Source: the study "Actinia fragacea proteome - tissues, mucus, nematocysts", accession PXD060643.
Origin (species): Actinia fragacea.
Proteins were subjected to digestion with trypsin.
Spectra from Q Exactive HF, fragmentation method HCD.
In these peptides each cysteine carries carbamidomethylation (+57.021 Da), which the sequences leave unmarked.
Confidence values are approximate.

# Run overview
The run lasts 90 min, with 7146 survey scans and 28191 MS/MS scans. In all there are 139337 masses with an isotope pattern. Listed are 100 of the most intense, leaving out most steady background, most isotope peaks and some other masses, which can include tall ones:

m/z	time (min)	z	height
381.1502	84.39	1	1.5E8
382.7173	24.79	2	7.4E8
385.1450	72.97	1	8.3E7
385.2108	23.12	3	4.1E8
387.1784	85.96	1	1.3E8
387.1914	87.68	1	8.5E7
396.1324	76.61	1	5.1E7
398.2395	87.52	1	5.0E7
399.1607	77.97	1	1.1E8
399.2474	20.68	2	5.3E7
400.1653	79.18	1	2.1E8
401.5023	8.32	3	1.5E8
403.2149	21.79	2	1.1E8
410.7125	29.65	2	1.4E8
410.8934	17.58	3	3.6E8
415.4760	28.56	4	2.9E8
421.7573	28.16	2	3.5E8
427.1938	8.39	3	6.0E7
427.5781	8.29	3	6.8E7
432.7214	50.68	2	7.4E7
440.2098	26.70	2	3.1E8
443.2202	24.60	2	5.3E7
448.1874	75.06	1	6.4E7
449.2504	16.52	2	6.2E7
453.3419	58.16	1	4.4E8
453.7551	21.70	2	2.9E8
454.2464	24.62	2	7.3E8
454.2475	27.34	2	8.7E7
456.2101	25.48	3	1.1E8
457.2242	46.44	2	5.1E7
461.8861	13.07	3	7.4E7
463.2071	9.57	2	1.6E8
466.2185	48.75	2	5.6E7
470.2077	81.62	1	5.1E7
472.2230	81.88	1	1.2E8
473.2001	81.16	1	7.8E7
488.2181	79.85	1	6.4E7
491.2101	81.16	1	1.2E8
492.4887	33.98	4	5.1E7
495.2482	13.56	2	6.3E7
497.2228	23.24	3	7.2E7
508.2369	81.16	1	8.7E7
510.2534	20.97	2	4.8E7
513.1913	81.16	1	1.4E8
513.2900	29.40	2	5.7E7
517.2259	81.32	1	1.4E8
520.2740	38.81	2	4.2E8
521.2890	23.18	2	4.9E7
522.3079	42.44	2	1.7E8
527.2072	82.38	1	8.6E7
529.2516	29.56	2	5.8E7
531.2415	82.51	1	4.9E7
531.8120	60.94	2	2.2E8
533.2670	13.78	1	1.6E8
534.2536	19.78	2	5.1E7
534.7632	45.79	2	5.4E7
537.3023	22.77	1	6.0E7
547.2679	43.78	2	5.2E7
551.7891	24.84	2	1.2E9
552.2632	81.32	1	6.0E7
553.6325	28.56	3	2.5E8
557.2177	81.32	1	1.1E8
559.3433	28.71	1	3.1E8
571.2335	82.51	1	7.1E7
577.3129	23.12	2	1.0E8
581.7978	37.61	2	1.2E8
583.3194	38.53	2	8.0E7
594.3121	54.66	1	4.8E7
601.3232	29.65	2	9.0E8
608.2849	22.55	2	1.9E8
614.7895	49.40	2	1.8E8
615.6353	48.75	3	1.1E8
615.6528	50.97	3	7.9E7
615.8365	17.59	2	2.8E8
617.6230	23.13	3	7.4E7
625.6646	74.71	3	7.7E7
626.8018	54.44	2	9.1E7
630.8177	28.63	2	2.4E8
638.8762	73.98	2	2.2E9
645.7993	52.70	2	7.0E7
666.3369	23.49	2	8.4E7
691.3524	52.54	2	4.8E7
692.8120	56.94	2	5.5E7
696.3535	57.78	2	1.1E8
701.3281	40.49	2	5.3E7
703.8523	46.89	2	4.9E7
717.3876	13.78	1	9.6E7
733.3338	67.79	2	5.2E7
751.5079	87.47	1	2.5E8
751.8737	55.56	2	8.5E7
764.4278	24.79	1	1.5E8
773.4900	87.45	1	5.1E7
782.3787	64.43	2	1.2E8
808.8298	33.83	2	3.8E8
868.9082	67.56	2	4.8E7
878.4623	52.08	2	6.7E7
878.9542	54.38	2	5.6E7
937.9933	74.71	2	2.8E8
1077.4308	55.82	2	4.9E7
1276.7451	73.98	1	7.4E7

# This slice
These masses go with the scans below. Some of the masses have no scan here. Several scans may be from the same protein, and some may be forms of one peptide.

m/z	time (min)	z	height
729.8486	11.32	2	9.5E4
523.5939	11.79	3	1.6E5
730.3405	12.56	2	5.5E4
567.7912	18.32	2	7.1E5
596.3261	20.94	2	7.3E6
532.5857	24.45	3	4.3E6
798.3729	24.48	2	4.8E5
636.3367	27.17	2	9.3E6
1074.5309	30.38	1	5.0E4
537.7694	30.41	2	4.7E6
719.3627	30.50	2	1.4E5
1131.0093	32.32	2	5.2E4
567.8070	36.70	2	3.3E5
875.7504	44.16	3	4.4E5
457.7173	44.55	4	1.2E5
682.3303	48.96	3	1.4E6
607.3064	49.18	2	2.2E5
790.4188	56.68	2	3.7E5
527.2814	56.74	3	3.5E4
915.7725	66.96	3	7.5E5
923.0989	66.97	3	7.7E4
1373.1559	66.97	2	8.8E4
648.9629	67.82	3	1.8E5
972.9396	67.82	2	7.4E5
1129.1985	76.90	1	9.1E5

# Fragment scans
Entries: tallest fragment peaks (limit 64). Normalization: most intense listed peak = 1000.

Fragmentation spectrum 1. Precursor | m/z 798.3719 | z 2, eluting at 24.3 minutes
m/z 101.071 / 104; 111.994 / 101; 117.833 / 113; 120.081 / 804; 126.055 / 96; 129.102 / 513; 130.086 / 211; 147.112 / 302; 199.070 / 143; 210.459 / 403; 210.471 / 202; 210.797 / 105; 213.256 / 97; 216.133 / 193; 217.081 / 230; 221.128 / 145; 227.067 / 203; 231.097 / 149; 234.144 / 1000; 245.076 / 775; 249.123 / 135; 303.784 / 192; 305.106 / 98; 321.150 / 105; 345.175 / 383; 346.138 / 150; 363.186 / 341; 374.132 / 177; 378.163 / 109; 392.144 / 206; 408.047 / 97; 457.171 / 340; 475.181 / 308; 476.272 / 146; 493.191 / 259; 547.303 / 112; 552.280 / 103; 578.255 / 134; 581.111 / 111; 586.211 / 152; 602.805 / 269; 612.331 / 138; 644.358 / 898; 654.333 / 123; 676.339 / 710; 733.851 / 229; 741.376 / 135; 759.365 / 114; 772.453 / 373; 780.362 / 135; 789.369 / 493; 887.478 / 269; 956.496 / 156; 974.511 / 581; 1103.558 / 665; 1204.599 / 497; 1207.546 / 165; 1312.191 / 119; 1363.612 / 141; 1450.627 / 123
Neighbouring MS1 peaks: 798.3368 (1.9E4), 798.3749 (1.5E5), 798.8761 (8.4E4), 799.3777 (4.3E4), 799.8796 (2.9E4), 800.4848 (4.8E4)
Peptide call: EDFTESDKPAIESK
Estimated probability: 0.99
Competing matches: n/a
From: Glutamic acid-rich protein-like (LOC116293607, A0A6P8HPD5, Actinia tenebrosa)
Marked peaks: 147.112 = y1 +K, 234.144 = y2 +S, 363.186 = y3 +E, 476.272 = y4 +I, 547.303 = y5 +A, 644.358 = y6 +P, 772.453 = y7 +K, 887.478 = y8 +D, 974.511 = y9 +S, 1103.558 = y10 +E, 552.280 = y10 2+, 1204.599 = y11 +T, 602.805 = y11 2+, 676.339 = y12 2+ +F, 733.851 = y13 2+ +D, 245.076 = b2 +ED, 392.144 = b3 +F, 493.191 = b4 +T, 129.102 = y1-H2O, 130.086 = y1-NH3, 216.133 = y2-H2O, 345.175 = y3-H2O, 956.496 = y9-H2O, 227.067 = b2-H2O, 374.132 = b3-H2O, 475.181 = b4-H2O, 217.081 = a2, 789.369 = precursor-H2O 2+, 221.128 = internal FT-CO, 231.097 = internal TE, 249.123 = internal FT, 378.163 = internal FTE, 120.081 = F immonium

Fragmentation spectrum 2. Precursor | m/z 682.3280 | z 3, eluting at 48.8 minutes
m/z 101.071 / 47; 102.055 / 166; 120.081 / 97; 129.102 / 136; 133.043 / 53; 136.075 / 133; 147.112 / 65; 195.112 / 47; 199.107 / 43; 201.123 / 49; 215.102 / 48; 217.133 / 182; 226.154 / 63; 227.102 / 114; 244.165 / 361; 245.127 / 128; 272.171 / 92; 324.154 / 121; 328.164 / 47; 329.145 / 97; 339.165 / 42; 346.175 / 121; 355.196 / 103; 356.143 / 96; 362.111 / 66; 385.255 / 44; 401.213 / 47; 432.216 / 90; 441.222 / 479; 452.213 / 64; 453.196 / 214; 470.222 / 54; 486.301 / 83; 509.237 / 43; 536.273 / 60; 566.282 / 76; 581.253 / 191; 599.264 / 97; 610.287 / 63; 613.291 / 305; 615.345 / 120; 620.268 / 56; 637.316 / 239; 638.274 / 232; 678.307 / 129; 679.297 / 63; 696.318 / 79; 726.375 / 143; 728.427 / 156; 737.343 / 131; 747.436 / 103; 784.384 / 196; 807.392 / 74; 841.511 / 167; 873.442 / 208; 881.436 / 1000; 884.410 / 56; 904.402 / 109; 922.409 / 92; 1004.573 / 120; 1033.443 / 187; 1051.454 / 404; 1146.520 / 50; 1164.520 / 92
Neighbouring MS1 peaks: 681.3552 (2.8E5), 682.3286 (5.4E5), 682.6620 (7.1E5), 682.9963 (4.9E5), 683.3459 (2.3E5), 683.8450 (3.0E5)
Peptide call: EDKPEPPEEIPFTYEPK
Estimated probability: 0.99
Competing matches: n/a
From: Glutamic acid-rich protein-like (LOC116293607, A0A6P8HPD5, Actinia tenebrosa)
Marked peaks: 147.112 = y1 +K, 244.165 = y2 +P, 536.273 = y4 +YE, 637.316 = y5 +T, 784.384 = y6 +F, 881.436 = y7 +P, 441.222 = y7 2+, 470.222 = b4, 599.264 = b5 +E, 696.318 = b6 +P, 922.409 = b8 +PE, 1051.454 = b9 +E, 129.102 = y1-H2O, 226.154 = y2-H2O, 355.196 = y3-H2O, 432.216 = y7-H2O 2+, 356.143 = b3-NH3, 452.213 = b4-H2O, 453.196 = b4-NH3, 227.102 = b4-NH3 2+, 581.253 = b5-H2O, 678.307 = b6-H2O, 679.297 = b6-NH3, 904.402 = b8-H2O, 1033.443 = b9-H2O, 1146.520 = b10-H2O, 102.055 = a1, 195.112 = internal PP, 217.133 = internal PF-CO, 245.127 = internal PF, 324.154 = internal PEP, 328.164 = internal PFT-H2O, 346.175 = internal PFT, 509.237 = internal PFTY, 566.282 = internal PPEEI, 120.081 = F immonium, 136.075 = Y immonium

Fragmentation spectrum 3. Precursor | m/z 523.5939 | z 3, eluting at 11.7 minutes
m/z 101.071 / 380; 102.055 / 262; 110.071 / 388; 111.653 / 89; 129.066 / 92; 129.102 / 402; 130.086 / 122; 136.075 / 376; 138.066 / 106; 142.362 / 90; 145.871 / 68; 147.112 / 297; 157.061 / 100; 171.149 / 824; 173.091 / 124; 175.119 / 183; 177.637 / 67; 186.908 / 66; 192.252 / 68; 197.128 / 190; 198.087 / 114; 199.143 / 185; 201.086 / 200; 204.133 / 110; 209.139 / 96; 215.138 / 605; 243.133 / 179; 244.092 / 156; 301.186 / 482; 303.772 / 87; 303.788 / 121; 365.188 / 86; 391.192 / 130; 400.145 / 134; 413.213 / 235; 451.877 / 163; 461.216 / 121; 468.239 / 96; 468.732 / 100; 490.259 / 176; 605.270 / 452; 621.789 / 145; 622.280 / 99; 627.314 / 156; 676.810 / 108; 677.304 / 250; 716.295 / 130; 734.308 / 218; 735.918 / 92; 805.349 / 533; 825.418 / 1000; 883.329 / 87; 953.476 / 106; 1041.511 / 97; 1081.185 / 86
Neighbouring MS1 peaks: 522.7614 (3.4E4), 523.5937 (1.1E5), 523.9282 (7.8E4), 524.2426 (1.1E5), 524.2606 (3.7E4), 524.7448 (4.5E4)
Peptide call: VVQDSSQPTHVSER
Estimated probability: 0.99
Competing matches: n/a
From: Glutamic acid-rich protein-like (LOC116293607, A0A6P8HPD5, Actinia tenebrosa)
Marked peaks: 175.119 = y1 +R, 391.192 = y3 +SE, 490.259 = y4 +V, 627.314 = y5 +H, 825.418 = y7 +PT, 413.213 = y7 2+, 953.476 = y8 +Q, 621.789 = y11 2+ +DSS, 199.143 = b2 +VV, 468.239 = y8-H2O 2+, 468.732 = y8-NH3 2+, 676.810 = y12-H2O 2+, 677.304 = y12-NH3 2+, 171.149 = a2, 101.071 = Q immonium, 102.055 = E immonium, 110.071 = H immonium

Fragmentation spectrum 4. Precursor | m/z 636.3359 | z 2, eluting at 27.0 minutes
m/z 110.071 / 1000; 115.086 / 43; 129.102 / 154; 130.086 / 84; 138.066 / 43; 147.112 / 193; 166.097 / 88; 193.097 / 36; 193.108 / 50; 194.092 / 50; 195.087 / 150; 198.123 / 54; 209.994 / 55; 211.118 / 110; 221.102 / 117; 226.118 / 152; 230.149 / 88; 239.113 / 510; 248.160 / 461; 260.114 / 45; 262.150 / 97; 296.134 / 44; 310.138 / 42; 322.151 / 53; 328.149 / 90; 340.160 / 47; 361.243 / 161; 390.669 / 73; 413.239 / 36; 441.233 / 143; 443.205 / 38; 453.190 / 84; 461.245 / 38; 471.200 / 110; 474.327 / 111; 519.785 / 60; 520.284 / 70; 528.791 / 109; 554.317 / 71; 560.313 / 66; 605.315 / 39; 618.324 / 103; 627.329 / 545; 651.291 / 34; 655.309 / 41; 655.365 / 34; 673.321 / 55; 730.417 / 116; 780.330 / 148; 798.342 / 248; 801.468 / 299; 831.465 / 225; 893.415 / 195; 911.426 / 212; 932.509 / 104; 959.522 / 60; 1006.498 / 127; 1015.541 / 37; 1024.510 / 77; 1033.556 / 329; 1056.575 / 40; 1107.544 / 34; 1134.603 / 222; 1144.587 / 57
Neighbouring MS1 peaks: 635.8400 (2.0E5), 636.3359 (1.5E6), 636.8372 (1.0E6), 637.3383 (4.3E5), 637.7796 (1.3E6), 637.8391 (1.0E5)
Peptide call: HTTMPTEIITK
Estimated probability: 0.99
Competing matches: n/a
From: Band 4.1-like protein 1 (LOC116288924, A0A6P8HGD4, Actinia tenebrosa)
Marked peaks: 147.112 = y1 +K, 248.160 = y2 +T, 361.243 = y3 +I, 474.327 = y4 +I, 801.468 = y7 +PTE, 932.509 = y8 +M, 1033.556 = y9 +T, 1134.603 = y10 +T, 239.113 = b2 +HT, 340.160 = b3 +T, 471.200 = b4 +M, 798.342 = b7 +PTE, 911.426 = b8 +I, 1024.510 = b9 +I, 129.102 = y1-H2O, 130.086 = y1-NH3, 230.149 = y2-H2O, 1015.541 = y9-H2O, 221.102 = b2-H2O, 322.151 = b3-H2O, 453.190 = b4-H2O, 651.291 = b6-H2O, 780.330 = b7-H2O, 390.669 = b7-H2O 2+, 893.415 = b8-H2O, 1006.498 = b9-H2O, 1107.544 = b10-H2O, 211.118 = a2, 443.205 = a4, 627.329 = precursor-H2O 2+, 310.138 = internal PTE-H2O, 328.149 = internal PTE, 441.233 = internal PTEI, 554.317 = internal PTEII, 655.365 = internal PTEIIT, 110.071 = H immonium

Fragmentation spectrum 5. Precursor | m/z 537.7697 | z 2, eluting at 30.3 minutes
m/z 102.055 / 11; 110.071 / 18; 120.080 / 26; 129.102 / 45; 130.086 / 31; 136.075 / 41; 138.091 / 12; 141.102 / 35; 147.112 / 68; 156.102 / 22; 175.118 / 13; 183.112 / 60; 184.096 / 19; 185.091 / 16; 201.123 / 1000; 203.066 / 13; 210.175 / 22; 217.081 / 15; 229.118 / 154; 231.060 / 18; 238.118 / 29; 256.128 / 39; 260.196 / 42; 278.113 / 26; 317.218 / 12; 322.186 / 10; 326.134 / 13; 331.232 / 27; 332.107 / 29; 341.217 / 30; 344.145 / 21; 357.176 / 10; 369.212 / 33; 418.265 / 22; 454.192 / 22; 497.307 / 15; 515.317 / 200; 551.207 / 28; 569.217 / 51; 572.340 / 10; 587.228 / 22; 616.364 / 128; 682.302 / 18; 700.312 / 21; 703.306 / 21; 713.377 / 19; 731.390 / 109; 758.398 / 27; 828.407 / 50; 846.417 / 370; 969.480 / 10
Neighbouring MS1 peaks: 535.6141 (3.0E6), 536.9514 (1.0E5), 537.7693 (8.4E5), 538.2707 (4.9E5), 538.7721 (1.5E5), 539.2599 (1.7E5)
Peptide call: DLDDTPSAIK
Estimated probability: 0.99
Competing matches: n/a
From: Band 4.1-like protein 1 (LOC116288924, A0A6P8HGD4, Actinia tenebrosa)
Marked peaks: 147.112 = y1 +K, 260.196 = y2 +I, 331.232 = y3 +A, 418.265 = y4 +S, 515.317 = y5 +P, 616.364 = y6 +T, 731.390 = y7 +D, 846.417 = y8 +D, 229.118 = b2 +DL, 344.145 = b3 +D, 129.102 = y1-H2O, 130.086 = y1-NH3, 497.307 = y5-H2O, 713.377 = y7-H2O, 828.407 = y8-H2O, 326.134 = b3-H2O, 201.123 = a2, 185.091 = internal PS, 203.066 = internal DD-CO, 217.081 = internal DT, 231.060 = internal DD, 238.118 = internal PSA-H2O, 256.128 = internal PSA, 332.107 = internal DDT, 357.176 = internal TPSA, 369.212 = internal PSAI

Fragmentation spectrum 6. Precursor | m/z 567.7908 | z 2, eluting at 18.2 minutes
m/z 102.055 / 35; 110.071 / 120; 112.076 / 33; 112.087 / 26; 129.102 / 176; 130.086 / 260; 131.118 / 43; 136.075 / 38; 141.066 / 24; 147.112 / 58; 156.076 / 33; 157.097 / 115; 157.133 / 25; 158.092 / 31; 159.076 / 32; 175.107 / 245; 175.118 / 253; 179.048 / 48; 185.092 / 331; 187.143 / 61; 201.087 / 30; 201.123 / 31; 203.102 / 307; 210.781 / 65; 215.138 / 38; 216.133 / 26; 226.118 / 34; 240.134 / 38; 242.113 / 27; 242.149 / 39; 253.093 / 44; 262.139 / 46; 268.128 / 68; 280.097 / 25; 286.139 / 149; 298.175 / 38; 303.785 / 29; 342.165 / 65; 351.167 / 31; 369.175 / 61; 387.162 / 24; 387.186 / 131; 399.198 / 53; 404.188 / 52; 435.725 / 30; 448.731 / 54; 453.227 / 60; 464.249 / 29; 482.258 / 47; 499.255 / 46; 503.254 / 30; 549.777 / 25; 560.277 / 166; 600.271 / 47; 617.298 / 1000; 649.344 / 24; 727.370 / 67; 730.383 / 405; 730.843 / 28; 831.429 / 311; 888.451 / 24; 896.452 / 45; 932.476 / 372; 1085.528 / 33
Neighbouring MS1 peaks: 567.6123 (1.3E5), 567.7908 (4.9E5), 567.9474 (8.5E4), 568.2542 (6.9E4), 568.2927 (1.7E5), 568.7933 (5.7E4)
Peptide call: TTTTLGGVNDR
Estimated probability: 0.99
Competing matches: n/a
From: Glutamic acid-rich protein-like (LOC116293607, A0A6P8HPD5, Actinia tenebrosa)
Marked peaks: 175.118 = y1 +R, 404.188 = y3 +ND, 503.254 = y4 +V, 560.277 = y5 +G, 617.298 = y6 +G, 730.383 = y7 +L, 831.429 = y8 +T, 932.476 = y9 +T, 203.102 = b2 +TT, 158.092 = y1-NH3, 387.162 = y3-NH3, 600.271 = y6-NH3, 185.092 = b2-H2O, 286.139 = b3-H2O, 387.186 = b4-H2O, 175.107 = a2, 129.102 = internal GV-CO, 157.097 = internal GV, 187.143 = internal TL-CO, 215.138 = internal TL, 112.087 = R-NH3 immonium

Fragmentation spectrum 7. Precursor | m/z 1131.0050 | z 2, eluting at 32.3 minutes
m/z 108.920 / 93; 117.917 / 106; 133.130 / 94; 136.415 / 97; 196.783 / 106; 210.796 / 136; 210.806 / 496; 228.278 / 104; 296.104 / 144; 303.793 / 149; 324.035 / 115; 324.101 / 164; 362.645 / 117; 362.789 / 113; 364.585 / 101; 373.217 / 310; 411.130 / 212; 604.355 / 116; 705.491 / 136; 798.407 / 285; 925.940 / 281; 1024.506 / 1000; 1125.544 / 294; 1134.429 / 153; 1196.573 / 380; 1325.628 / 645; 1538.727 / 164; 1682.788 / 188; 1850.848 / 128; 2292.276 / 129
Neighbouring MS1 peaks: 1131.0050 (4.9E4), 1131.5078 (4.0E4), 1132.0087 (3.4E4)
Peptide call: CYSPAGSNVEATPEPQAEPTR
Estimated probability: 0.99
Competing matches: n/a
From: Band 4.1-like protein 1 (LOC116288924, A0A6P8HGD4, Actinia tenebrosa)
Marked peaks: 373.217 = y3 +PTR, 798.407 = y7, 1024.506 = y9 +PE, 1125.544 = y10 +T, 1196.573 = y11 +A, 1325.628 = y12 +E, 1538.727 = y14 +NV, 1682.788 = y16 +GS, 925.940 = y18 2+ +PA, 324.101 = b2 +CY, 411.130 = b3 +S, 296.104 = a2

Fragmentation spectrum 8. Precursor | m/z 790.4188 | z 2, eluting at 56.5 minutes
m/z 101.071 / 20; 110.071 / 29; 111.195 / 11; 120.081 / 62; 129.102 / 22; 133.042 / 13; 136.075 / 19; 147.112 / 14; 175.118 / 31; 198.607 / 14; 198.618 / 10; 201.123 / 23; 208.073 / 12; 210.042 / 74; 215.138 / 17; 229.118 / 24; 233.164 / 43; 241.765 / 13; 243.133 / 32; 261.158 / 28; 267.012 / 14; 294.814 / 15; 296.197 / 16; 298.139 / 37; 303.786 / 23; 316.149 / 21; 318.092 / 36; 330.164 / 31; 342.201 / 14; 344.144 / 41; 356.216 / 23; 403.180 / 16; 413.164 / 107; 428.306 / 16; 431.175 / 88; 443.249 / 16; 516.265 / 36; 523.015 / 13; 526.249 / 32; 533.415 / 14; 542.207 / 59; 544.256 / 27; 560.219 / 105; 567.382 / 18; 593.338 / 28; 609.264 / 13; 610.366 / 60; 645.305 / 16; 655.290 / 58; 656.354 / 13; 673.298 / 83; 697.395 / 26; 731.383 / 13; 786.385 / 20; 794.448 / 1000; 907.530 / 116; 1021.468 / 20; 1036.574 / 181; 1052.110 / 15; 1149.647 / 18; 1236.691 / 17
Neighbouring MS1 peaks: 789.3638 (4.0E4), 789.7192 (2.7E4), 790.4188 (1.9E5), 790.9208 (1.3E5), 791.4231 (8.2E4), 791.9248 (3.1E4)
Peptide call: IDDSIEIPSPPLQR
Estimated probability: 0.99
Competing matches: n/a
From: Glutamic acid-rich protein-like (LOC116293607, A0A6P8HPD5, Actinia tenebrosa)
Marked peaks: 175.118 = y1 +R, 610.366 = y5, 697.395 = y6 +S, 794.448 = y7 +P, 907.530 = y8 +I, 1036.574 = y9 +E, 1149.647 = y10 +I, 1236.691 = y11 +S, 229.118 = b2 +ID, 344.144 = b3 +D, 431.175 = b4 +S, 544.256 = b5 +I, 673.298 = b6 +E, 786.385 = b7 +I, 593.338 = y5-NH3, 413.164 = b4-H2O, 526.249 = b5-H2O, 655.290 = b6-H2O, 201.123 = a2, 316.149 = a3, 403.180 = a4, 516.265 = a5, 645.305 = a6, 215.138 = internal IE-CO, 243.133 = internal IE, 318.092 = internal DDS, 330.164 = internal SIE, 356.216 = internal IEI, 443.249 = internal SIEI, 101.071 = Q immonium

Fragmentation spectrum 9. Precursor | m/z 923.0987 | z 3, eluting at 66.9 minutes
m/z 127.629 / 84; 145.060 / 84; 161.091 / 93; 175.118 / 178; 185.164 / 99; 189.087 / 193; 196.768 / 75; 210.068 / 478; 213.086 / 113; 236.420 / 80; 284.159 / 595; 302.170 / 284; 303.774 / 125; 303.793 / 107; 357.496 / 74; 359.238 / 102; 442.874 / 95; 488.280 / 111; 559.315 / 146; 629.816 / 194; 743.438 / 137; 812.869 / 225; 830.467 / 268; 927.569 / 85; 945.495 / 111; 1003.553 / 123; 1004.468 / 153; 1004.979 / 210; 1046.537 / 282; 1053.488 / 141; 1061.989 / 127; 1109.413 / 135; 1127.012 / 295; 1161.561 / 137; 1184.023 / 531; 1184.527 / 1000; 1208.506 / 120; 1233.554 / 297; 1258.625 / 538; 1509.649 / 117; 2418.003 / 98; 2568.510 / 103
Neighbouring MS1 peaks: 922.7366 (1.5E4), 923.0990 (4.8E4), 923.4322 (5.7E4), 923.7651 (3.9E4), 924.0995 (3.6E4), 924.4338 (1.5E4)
Peptide call: TSLVDEDGNVIATGDPDTDSAIAEAIR with a sodium ion in place of a proton (+21.982 Da) (unlocalised)
Estimated probability: 0.90
Competing matches: n/a
From: Band 4.1-like protein 1 (LOC116288924, A0A6P8HGD4, Actinia tenebrosa)
Marked peaks: 175.118 = y1 +R, 359.238 = y3 +AI, 488.280 = y4 +E, 559.315 = y5 +A, 743.438 = y7 +AI, 830.467 = y8 +S, 945.495 = y9 +D, 1046.537 = y10 +T, 1161.561 = y11 +D, 1258.625 = y12 +P, 629.816 = y12 2+, 812.869 = y16 2+, 1004.468 = y20 2+, 1061.989 = y21 2+ +D, 1184.023 = y23 2+ +DE, 1233.554 = y24 2+ +V, 189.087 = b2 +TS, 302.170 = b3 +L, 1509.649 = b15, 1053.488 = y21-NH3 2+, 284.159 = b3-H2O, 161.091 = a2, 213.086 = internal PD, 1184.527 = y23 2+ iso1

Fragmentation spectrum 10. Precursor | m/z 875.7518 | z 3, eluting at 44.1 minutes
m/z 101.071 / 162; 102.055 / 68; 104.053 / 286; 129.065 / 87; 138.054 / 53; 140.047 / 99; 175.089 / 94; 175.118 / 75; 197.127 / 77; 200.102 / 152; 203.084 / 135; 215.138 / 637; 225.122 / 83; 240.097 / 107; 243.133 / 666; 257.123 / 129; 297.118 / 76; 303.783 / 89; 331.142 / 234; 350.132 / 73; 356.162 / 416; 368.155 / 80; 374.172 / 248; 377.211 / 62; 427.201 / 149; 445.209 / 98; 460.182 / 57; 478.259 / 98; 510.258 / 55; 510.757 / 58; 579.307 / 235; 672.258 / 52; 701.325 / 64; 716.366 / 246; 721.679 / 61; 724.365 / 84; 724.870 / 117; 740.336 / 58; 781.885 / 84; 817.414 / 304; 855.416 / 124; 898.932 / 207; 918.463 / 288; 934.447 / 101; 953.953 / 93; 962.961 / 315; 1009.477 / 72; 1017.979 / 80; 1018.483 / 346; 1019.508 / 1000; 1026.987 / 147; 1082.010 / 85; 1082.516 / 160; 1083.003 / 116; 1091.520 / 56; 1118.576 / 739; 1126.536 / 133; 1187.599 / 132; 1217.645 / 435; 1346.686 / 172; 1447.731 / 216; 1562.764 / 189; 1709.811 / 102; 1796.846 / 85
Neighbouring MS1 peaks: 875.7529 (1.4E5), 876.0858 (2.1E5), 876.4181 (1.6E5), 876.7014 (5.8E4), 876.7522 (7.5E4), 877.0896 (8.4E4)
Peptide call: EIMAQQGASFDTEVVTTTHTTTTR
Estimated probability: 0.99
Competing matches: n/a
From: Band 4.1-like protein 1 (LOC116288924, A0A6P8HGD4, Actinia tenebrosa)
Marked peaks: 175.118 = y1 +R, 377.211 = y3 +TT, 478.259 = y4 +T, 579.307 = y5 +T, 716.366 = y6 +H, 817.414 = y7 +T, 918.463 = y8 +T, 1019.508 = y9 +T, 510.258 = y9 2+, 1118.576 = y10 +V, 1217.645 = y11 +V, 1346.686 = y12 +E, 1447.731 = y13 +T, 724.365 = y13 2+, 1562.764 = y14 +D, 781.885 = y14 2+, 1709.811 = y15 +F, 855.416 = y15 2+, 1796.846 = y16 +S, 898.932 = y16 2+, 934.447 = y17 2+ +A, 962.961 = y18 2+ +G, 1026.987 = y19 2+ +Q, 1126.536 = y21 2+ +AQ, 243.133 = b2 +EI, 374.172 = b3 +M, 445.209 = b4 +A, 701.325 = b6 +QQ, 953.953 = y18-H2O 2+, 1017.979 = y19-H2O 2+, 1018.483 = y19-NH3 2+, 1082.010 = y20-H2O 2+, 1082.516 = y20-NH3 2+, 225.122 = b2-H2O, 356.162 = b3-H2O, 427.201 = b4-H2O, 740.336 = b7-H2O, 102.055 = a1, 215.138 = a2, 129.065 = internal GA, 175.089 = internal MA-CO, 200.102 = internal AQ, 203.084 = internal MA, 257.123 = internal QQ, 331.142 = internal MAQ, 350.132 = internal SFD, 101.071 = Q immonium, 104.053 = M immonium, 510.757 = y9 2+ iso1, 724.870 = y13 2+ iso1

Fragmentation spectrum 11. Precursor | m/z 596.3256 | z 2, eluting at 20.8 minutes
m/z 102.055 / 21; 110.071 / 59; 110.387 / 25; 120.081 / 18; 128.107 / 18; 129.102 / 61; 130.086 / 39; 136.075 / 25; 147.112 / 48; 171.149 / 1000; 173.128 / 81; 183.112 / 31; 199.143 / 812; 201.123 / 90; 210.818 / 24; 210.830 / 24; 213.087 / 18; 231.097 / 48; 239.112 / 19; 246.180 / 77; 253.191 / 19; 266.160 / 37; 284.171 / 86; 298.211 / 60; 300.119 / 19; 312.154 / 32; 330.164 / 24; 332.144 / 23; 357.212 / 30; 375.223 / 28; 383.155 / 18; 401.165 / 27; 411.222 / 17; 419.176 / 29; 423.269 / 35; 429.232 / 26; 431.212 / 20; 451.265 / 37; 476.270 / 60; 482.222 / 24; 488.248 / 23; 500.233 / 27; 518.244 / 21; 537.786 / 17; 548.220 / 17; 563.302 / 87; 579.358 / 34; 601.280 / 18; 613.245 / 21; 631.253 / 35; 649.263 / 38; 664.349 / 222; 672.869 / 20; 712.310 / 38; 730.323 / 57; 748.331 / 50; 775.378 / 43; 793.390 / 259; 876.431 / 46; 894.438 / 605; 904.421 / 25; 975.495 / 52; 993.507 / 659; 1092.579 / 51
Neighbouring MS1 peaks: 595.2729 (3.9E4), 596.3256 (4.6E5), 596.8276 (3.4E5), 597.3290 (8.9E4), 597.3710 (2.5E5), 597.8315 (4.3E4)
Peptide call: VVVTETSSE(+14.02)VK
Estimated probability: 0.35
Competing matches: n/a
From: Glutamic acid-rich protein-like (LOC116293607, A0A6P8HPD5, Actinia tenebrosa), if the peptide is right
Marked peaks: 147.112 = y1 +K, 246.180 = y2 +V, 476.270 = y4 +SE(+14.02), 563.302 = y5 +S, 664.349 = y6 +T, 793.390 = y7 +E, 894.438 = y8 +T, 993.507 = y9 +V, 1092.579 = y10 +V, 199.143 = b2 +VV, 298.211 = b3 +V, 129.102 = y1-H2O, 130.086 = y1-NH3, 775.378 = y7-H2O, 876.431 = y8-H2O, 975.495 = y9-H2O, 488.248 = y9-H2O 2+, 537.786 = y10-H2O 2+, 171.149 = a2, 173.128 = internal VT-CO, 183.112 = internal VT-H2O, 201.123 = internal VT, 213.087 = internal TE-H2O, 231.097 = internal TE, 312.154 = internal VTE-H2O, 330.164 = internal VTE, 332.144 = internal TET, 419.176 = internal TETS, 429.232 = internal VVTE, 431.212 = internal VTET, 102.055 = E immonium

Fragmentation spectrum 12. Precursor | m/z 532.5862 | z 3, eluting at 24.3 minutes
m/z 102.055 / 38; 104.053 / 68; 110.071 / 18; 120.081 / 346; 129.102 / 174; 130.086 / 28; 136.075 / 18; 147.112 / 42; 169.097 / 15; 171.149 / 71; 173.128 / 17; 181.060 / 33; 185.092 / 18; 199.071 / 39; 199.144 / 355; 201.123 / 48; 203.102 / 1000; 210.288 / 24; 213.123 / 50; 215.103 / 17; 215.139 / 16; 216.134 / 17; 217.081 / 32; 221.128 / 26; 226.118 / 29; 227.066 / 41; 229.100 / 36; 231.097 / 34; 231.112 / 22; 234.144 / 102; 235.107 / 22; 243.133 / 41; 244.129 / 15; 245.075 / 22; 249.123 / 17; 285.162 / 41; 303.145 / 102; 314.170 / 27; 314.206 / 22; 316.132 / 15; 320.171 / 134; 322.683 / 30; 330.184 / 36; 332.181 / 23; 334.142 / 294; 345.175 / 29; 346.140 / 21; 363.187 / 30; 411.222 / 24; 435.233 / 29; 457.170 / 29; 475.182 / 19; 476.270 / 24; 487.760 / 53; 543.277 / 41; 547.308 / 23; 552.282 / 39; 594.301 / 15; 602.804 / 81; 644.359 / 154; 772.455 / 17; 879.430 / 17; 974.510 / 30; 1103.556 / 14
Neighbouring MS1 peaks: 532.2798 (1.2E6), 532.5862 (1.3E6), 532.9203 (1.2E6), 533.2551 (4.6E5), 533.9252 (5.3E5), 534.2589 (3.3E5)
The same neutral mass as scan 1, in a different charge state and at about the same time. Shared peaks include that scan's y4, y5, y6, y7, y9, y10, y10 2+ and y11 2+.
Peptide call: EDFTESDKPAIESK
Estimated probability: 0.99
Competing matches: n/a
From: Glutamic acid-rich protein-like (LOC116293607, A0A6P8HPD5, Actinia tenebrosa)
Marked peaks: 147.112 = y1 +K, 234.144 = y2 +S, 363.187 = y3 +E, 476.270 = y4 +I, 547.308 = y5 +A, 644.359 = y6 +P, 322.683 = y6 2+, 772.455 = y7 +K, 974.510 = y9 +SD, 487.760 = y9 2+, 1103.556 = y10 +E, 552.282 = y10 2+, 602.804 = y11 2+ +T, 245.075 = b2 +ED, 129.102 = y1-H2O, 130.086 = y1-NH3, 216.134 = y2-H2O, 345.175 = y3-H2O, 314.170 = y6-NH3 2+, 543.277 = y10-H2O 2+, 227.066 = b2-H2O, 475.182 = b4-H2O, 102.055 = a1, 217.081 = a2, 411.222 = internal PAIE, 120.081 = F immonium

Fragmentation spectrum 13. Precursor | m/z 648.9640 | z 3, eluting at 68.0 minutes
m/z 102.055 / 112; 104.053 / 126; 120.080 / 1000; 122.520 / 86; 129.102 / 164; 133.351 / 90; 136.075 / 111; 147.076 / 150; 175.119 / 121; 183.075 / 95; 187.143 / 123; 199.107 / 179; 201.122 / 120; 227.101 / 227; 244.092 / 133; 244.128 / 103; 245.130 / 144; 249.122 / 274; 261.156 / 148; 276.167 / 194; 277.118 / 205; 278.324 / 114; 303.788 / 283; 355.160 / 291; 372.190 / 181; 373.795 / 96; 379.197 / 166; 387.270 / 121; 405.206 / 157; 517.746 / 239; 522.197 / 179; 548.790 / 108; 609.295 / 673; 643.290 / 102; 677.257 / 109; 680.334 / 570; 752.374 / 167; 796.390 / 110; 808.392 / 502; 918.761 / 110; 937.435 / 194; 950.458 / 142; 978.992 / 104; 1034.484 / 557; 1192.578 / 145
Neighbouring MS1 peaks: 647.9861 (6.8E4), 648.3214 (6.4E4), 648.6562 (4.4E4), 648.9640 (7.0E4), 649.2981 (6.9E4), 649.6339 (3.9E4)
Peptide call: EFLMENFPEQAGFETR
Estimated probability: 0.99
Competing matches: n/a
From: Glutamic acid-rich protein-like (LOC116293607, A0A6P8HPD5, Actinia tenebrosa)
Marked peaks: 175.119 = y1 +R, 276.167 = y2 +T, 405.206 = y3 +E, 609.295 = y5 +GF, 680.334 = y6 +A, 808.392 = y7 +Q, 937.435 = y8 +E, 1034.484 = y9 +P, 517.746 = y9 2+, 277.118 = b2 +EF, 372.190 = b3-H2O, 102.055 = a1, 249.122 = a2, 643.290 = precursor-NH3 3+, 199.107 = internal PE-CO, 227.101 = internal PE, 244.092 = internal EN, 245.130 = internal LM, 355.160 = internal PEQ, 522.197 = internal MENF, 104.053 = M immonium, 120.080 = F immonium

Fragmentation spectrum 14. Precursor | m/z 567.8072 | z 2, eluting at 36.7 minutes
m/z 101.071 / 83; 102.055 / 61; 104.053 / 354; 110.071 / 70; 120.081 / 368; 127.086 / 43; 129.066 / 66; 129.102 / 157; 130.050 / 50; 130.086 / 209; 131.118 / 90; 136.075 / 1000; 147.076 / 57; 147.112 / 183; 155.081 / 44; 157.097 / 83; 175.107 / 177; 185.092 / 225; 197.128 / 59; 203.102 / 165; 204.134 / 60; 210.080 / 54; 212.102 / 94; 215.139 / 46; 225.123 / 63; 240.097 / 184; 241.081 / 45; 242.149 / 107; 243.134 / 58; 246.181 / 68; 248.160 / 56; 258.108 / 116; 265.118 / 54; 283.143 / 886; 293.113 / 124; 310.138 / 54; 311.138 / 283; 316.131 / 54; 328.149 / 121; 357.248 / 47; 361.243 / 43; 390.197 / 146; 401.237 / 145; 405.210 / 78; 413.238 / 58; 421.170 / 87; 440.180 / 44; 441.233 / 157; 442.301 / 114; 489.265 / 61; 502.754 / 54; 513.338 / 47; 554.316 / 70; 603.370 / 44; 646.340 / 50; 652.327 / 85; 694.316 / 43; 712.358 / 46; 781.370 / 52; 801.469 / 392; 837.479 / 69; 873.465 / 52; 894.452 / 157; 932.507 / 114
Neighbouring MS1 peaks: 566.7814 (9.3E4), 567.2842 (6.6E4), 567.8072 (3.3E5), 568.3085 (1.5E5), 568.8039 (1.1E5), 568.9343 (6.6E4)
Against scan 4, the neutral mass is about 137.06 Da lighter. Recurring here: that scan's y1, y2, y3, y7 and y8. Shifted by that mass: that scan's b3 to 203.102 (b2 here).
Peptide call: TTMPTEIITK
Estimated probability: 0.99
Competing matches: n/a
From: Band 4.1-like protein 1 (LOC116288924, A0A6P8HGD4, Actinia tenebrosa)
Marked peaks: 147.112 = y1 +K, 248.160 = y2 +T, 361.243 = y3 +I, 603.370 = y5 +EI, 801.469 = y7 +PT, 401.237 = y7 2+, 932.507 = y8 +M, 203.102 = b2 +TT, 129.102 = y1-H2O, 130.086 = y1-NH3, 185.092 = b2-H2O, 316.131 = b3-H2O, 175.107 = a2, 310.138 = internal PTE-H2O, 328.149 = internal PTE, 441.233 = internal PTEI, 554.316 = internal PTEII, 102.055 = E immonium, 104.053 = M immonium

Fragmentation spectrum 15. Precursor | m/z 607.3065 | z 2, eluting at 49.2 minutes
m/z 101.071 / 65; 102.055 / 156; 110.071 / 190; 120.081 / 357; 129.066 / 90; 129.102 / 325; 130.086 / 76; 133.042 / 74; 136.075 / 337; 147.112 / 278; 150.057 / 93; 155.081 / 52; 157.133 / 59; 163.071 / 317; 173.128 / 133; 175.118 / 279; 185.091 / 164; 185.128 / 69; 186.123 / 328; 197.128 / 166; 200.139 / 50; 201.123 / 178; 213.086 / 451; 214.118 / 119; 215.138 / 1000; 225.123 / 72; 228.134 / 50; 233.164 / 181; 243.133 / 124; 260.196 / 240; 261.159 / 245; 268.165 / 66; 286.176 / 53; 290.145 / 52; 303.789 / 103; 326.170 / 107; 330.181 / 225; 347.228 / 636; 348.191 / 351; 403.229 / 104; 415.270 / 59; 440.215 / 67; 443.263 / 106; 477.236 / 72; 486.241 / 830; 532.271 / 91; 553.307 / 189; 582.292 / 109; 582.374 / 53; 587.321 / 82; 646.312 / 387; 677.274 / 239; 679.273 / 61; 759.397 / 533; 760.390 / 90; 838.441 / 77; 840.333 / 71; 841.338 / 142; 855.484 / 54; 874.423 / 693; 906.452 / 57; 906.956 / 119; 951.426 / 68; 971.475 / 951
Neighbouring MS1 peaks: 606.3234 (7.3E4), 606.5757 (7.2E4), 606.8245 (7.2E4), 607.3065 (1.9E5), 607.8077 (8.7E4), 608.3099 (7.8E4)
Peptide call: EIPDLNELDR
Estimated probability: 0.99
Competing matches: n/a
From: Glutamic acid-rich protein-like (LOC116293607, A0A6P8HPD5, Actinia tenebrosa)
Marked peaks: 175.118 = y1 +R, 290.145 = y2 +D, 403.229 = y3 +L, 532.271 = y4 +E, 646.312 = y5 +N, 759.397 = y6 +L, 874.423 = y7 +D, 971.475 = y8 +P, 486.241 = y8 2+, 243.133 = b2 +EI, 477.236 = y8-H2O 2+, 225.123 = b2-H2O, 906.452 = b8-H2O, 102.055 = a1, 215.138 = a2, 185.091 = internal PD-CO, 200.139 = internal LN-CO, 213.086 = internal PD, 228.134 = internal LN, 326.170 = internal IPD, 440.215 = internal PDLN

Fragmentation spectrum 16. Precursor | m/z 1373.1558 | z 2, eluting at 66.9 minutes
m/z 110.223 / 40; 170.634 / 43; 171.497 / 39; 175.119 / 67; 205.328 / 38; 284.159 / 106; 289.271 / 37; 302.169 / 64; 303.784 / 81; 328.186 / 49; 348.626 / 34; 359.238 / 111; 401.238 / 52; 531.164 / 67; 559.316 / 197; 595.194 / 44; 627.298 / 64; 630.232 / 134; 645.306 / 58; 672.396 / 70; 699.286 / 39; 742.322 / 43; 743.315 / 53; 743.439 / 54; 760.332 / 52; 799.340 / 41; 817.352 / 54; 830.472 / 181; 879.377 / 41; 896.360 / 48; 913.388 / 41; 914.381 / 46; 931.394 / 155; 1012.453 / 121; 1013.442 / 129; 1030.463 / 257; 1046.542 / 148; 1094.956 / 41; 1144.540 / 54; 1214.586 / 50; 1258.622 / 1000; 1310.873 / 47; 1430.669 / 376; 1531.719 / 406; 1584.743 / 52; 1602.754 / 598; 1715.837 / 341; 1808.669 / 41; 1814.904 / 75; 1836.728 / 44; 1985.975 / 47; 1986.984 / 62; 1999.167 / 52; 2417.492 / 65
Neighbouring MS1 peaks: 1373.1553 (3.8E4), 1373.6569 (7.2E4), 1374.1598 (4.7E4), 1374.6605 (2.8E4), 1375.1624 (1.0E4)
Against scan 9, this peptide measures about 21.98 Da lighter. Shared peaks include that scan's b3, y1, y3, y5, y7, y8, y10 and y12.
Peptide call: TSLVDEDGNVIATGDPDTDSAIAEAIR
Estimated probability: 0.99
Competing matches: n/a
From: Band 4.1-like protein 1 (LOC116288924, A0A6P8HGD4, Actinia tenebrosa)
Marked peaks: 175.119 = y1 +R, 359.238 = y3 +AI, 559.316 = y5 +AE, 672.396 = y6 +I, 743.439 = y7 +A, 830.472 = y8 +S, 1046.542 = y10 +TD, 1258.622 = y12 +PD, 1430.669 = y14 +GD, 1531.719 = y15 +T, 1602.754 = y16 +A, 1715.837 = y17 +I, 1814.904 = y18 +V, 1985.975 = y20 +GN, 302.169 = b3 +TSL, 401.238 = b4 +V, 645.306 = b6 +DE, 760.332 = b7 +D, 817.352 = b8 +G, 931.394 = b9 +N, 1030.463 = b10 +V, 1214.586 = b12 +IA, 1584.743 = b16, 1144.540 = y11-NH3, 284.159 = b3-H2O, 627.298 = b6-H2O, 742.322 = b7-H2O, 799.340 = b8-H2O, 913.388 = b9-H2O, 1012.453 = b10-H2O, 1013.442 = b10-NH3, 328.186 = internal LVD, 1986.984 = y20 iso1

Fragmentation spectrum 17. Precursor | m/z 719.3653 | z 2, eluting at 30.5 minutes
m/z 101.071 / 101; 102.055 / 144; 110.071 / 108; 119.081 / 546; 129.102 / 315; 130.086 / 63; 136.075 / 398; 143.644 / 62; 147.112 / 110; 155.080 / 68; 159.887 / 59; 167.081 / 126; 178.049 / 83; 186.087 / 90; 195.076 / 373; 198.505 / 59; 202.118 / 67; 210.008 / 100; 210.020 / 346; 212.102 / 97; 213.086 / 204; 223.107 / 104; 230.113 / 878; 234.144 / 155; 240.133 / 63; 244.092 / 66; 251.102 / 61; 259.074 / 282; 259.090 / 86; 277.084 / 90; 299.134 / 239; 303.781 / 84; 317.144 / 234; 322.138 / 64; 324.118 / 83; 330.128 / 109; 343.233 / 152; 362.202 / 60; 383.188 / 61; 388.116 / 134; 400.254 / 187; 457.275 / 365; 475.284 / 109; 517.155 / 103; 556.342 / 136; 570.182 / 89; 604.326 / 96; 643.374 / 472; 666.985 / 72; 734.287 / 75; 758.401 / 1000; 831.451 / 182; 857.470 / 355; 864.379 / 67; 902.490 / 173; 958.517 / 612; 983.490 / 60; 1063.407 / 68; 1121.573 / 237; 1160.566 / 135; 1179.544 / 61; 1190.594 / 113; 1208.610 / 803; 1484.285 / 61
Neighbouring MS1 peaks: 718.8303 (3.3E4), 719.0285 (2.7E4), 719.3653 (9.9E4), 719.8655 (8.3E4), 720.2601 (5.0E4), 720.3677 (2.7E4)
Peptide call: TQSYTVN(+0.98)SVGGPVK
Estimated probability: 0.99
Competing matches: n/a
From: Band 4.1-like protein 1 (LOC116288924, A0A6P8HGD4, Actinia tenebrosa)
Marked peaks: 147.112 = y1 +K, 343.233 = y3 +PV, 400.254 = y4 +G, 457.275 = y5 +G, 556.342 = y6 +V, 643.374 = y7 +S, 758.401 = y8 +N(+0.98), 857.470 = y9 +V, 958.517 = y10 +T, 1121.573 = y11 +Y, 1208.610 = y12 +S, 230.113 = b2 +TQ, 317.144 = b3 +S, 129.102 = y1-H2O, 130.086 = y1-NH3, 1190.594 = y12-H2O, 212.102 = b2-H2O, 213.086 = b2-NH3, 299.134 = b3-H2O, 202.118 = a2, 155.080 = internal GP, 223.107 = internal SY-CO, 251.102 = internal SY, 101.071 = Q immonium, 136.075 = Y immonium

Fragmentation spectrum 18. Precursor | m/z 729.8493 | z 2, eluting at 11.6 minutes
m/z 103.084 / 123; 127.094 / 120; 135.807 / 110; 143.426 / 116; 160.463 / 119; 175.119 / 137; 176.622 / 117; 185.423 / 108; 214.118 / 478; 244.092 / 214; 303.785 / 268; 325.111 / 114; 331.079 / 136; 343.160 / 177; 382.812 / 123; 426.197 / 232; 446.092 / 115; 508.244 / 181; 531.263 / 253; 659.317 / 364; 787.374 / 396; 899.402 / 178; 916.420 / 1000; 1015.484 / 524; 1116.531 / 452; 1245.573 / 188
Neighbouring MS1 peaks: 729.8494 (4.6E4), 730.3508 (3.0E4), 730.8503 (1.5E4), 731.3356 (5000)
Peptide call: VNETVEQQNQNR
Estimated probability: 0.99
Competing matches: n/a
From: Glutamic acid-rich protein-like (LOC116293607, A0A6P8HPD5, Actinia tenebrosa)
Marked peaks: 175.119 = y1 +R, 531.263 = y4 +NQN, 659.317 = y5 +Q, 787.374 = y6 +Q, 916.420 = y7 +E, 1015.484 = y8 +V, 508.244 = y8 2+, 1116.531 = y9 +T, 1245.573 = y10 +E, 214.118 = b2 +VN, 343.160 = b3 +E, 899.402 = y7-NH3, 426.197 = b4-H2O, 244.092 = internal NE

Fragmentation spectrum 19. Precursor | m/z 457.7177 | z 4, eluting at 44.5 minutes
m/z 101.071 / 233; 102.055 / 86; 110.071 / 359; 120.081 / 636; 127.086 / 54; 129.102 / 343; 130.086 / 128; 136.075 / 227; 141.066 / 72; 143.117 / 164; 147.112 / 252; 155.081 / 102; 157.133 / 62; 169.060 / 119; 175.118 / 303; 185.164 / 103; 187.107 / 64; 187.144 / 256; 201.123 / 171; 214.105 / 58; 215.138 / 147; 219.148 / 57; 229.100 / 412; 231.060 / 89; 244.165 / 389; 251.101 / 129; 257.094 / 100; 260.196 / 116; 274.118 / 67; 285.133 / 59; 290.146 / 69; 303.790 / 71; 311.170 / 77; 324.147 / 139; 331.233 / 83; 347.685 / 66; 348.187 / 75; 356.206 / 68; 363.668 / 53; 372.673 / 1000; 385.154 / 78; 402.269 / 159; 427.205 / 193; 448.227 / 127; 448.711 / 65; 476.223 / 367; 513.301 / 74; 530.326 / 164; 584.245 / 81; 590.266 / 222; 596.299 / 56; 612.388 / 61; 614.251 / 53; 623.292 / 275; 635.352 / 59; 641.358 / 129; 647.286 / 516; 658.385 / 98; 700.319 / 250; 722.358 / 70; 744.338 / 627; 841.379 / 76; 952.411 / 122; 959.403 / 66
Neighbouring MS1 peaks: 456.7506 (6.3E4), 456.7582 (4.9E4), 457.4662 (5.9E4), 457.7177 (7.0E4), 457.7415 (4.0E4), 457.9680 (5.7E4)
Peptide call: EGGIHFVDDLPGYHDR picked at isotope +1
Estimated probability: 0.90
Competing matches: n/a
From: Protein scribble homolog (LOC116293185, A0A6P8HJ82, Actinia tenebrosa)
Marked peaks: 175.118 = y1 +R, 290.146 = y2 +D, 427.205 = y3 +H, 214.105 = y3 2+, 590.266 = y4 +Y, 647.286 = y5 +G, 324.147 = y5 2+, 744.338 = y6 +P, 372.673 = y6 2+, 363.668 = y6-H2O 2+, 169.060 = b2-H2O, 476.223 = b5-H2O, 623.292 = b6-H2O, 722.358 = b7-H2O, 952.411 = b9-H2O, 102.055 = a1, 127.086 = internal PG-CO, 155.081 = internal PG, 231.060 = internal DD, 285.133 = internal HF, 110.071 = H immonium, 120.081 = F immonium, 136.075 = Y immonium

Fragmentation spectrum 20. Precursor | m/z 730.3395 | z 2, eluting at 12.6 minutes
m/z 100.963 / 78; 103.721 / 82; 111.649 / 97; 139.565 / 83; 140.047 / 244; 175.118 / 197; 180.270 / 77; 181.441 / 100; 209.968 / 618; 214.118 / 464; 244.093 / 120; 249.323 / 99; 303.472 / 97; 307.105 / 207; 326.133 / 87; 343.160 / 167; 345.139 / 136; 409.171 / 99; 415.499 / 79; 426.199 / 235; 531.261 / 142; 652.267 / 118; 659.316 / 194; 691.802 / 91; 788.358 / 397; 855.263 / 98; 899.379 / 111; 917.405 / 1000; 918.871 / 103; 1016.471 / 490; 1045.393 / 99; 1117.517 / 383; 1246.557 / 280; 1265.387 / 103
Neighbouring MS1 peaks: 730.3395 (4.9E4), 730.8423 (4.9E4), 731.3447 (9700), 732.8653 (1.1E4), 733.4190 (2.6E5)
Compared with scan 18, the neutral mass is about 0.98 Da heavier. The peaks in common include that scan's b2, b3, y1, y4 and y5. Moved by the same mass: that scan's y6 to 788.358, y7 to 917.405, y8 to 1016.471, y9 to 1117.517, y10 to 1246.557.
Peptide call: VNETVEQ(+0.98)QNQNR
Estimated probability: 0.95
Competing matches: n/a
From: Glutamic acid-rich protein-like (LOC116293607, A0A6P8HPD5, Actinia tenebrosa)
Marked peaks: 175.118 = y1 +R, 531.261 = y4 +NQN, 659.316 = y5 +Q, 788.358 = y6 +Q(+0.98), 917.405 = y7 +E, 1016.471 = y8 +V, 1117.517 = y9 +T, 1246.557 = y10 +E, 214.118 = b2 +VN, 343.160 = b3 +E, 326.133 = b3-NH3, 426.199 = b4-H2O, 244.093 = internal NE, 345.139 = internal NET

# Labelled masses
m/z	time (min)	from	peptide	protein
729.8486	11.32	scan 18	VNETVEQQNQNR	Glutamic acid-rich protein-like (A0A6P8HPD5)
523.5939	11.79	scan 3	VVQDSSQPTHVSER	Glutamic acid-rich protein-like (A0A6P8HPD5)
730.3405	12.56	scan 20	VNETVEQ(+0.98)QNQNR	Glutamic acid-rich protein-like (A0A6P8HPD5)
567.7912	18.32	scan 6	TTTTLGGVNDR	Glutamic acid-rich protein-like (A0A6P8HPD5)
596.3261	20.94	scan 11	VVVTETSSE(+14.02)VK (only a guess)	Glutamic acid-rich protein-like (A0A6P8HPD5), if the peptide is right
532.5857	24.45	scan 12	EDFTESDKPAIESK	Glutamic acid-rich protein-like (A0A6P8HPD5)
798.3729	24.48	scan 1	EDFTESDKPAIESK	Glutamic acid-rich protein-like (A0A6P8HPD5)
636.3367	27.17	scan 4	HTTMPTEIITK	Band 4.1-like protein 1 (A0A6P8HGD4)
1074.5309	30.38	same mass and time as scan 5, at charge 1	DLDDTPSAIK	Band 4.1-like protein 1 (A0A6P8HGD4)
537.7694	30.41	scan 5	DLDDTPSAIK	Band 4.1-like protein 1 (A0A6P8HGD4)
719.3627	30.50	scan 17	TQSYTVN(+0.98)SVGGPVK	Band 4.1-like protein 1 (A0A6P8HGD4)
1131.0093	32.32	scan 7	CYSPAGSNVEATPEPQAEPTR	Band 4.1-like protein 1 (A0A6P8HGD4)
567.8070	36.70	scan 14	TTMPTEIITK	Band 4.1-like protein 1 (A0A6P8HGD4)
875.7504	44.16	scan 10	EIMAQQGASFDTEVVTTTHTTTTR	Band 4.1-like protein 1 (A0A6P8HGD4)
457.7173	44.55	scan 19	EGGIHFVDDLPGYHDR picked at isotope +1	Protein scribble homolog (A0A6P8HJ82)
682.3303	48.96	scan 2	EDKPEPPEEIPFTYEPK	Glutamic acid-rich protein-like (A0A6P8HPD5)
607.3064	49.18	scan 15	EIPDLNELDR	Glutamic acid-rich protein-like (A0A6P8HPD5)
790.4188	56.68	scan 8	IDDSIEIPSPPLQR	Glutamic acid-rich protein-like (A0A6P8HPD5)
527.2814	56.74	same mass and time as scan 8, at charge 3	IDDSIEIPSPPLQR	Glutamic acid-rich protein-like (A0A6P8HPD5)
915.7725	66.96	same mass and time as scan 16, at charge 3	TSLVDEDGNVIATGDPDTDSAIAEAIR	Band 4.1-like protein 1 (A0A6P8HGD4)
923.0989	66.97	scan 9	TSLVDEDGNVIATGDPDTDSAIAEAIR plus a sodium ion in place of a proton (+21.982 Da), site not determined	Band 4.1-like protein 1 (A0A6P8HGD4)
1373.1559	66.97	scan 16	TSLVDEDGNVIATGDPDTDSAIAEAIR	Band 4.1-like protein 1 (A0A6P8HGD4)
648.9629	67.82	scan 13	EFLMENFPEQAGFETR	Glutamic acid-rich protein-like (A0A6P8HPD5)
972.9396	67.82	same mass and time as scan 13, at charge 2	EFLMENFPEQAGFETR	Glutamic acid-rich protein-like (A0A6P8HPD5)
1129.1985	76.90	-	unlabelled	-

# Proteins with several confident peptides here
- Scans 1, 2, 3, 6, 8, 12, 13, 15, 18 and 20: 8 peptides of Glutamic acid-rich protein-like (LOC116293607, A0A6P8HPD5, Actinia tenebrosa). These scans cover residues 215-228, 262-277, 284-297, 328-338, 388-401, 446-462, 660-671 and 674-683 of its 693 residues. Scan 11 may belong here too.
- Scans 4, 5, 7, 9, 10, 14, 16 and 17: 7 peptides of Band 4.1-like protein 1 (LOC116288924, A0A6P8HGD4, Actinia tenebrosa). These scans cover residues 647-667, 690-699, 724-737, 825-835, 853-876 and 888-914 of its 938 residues.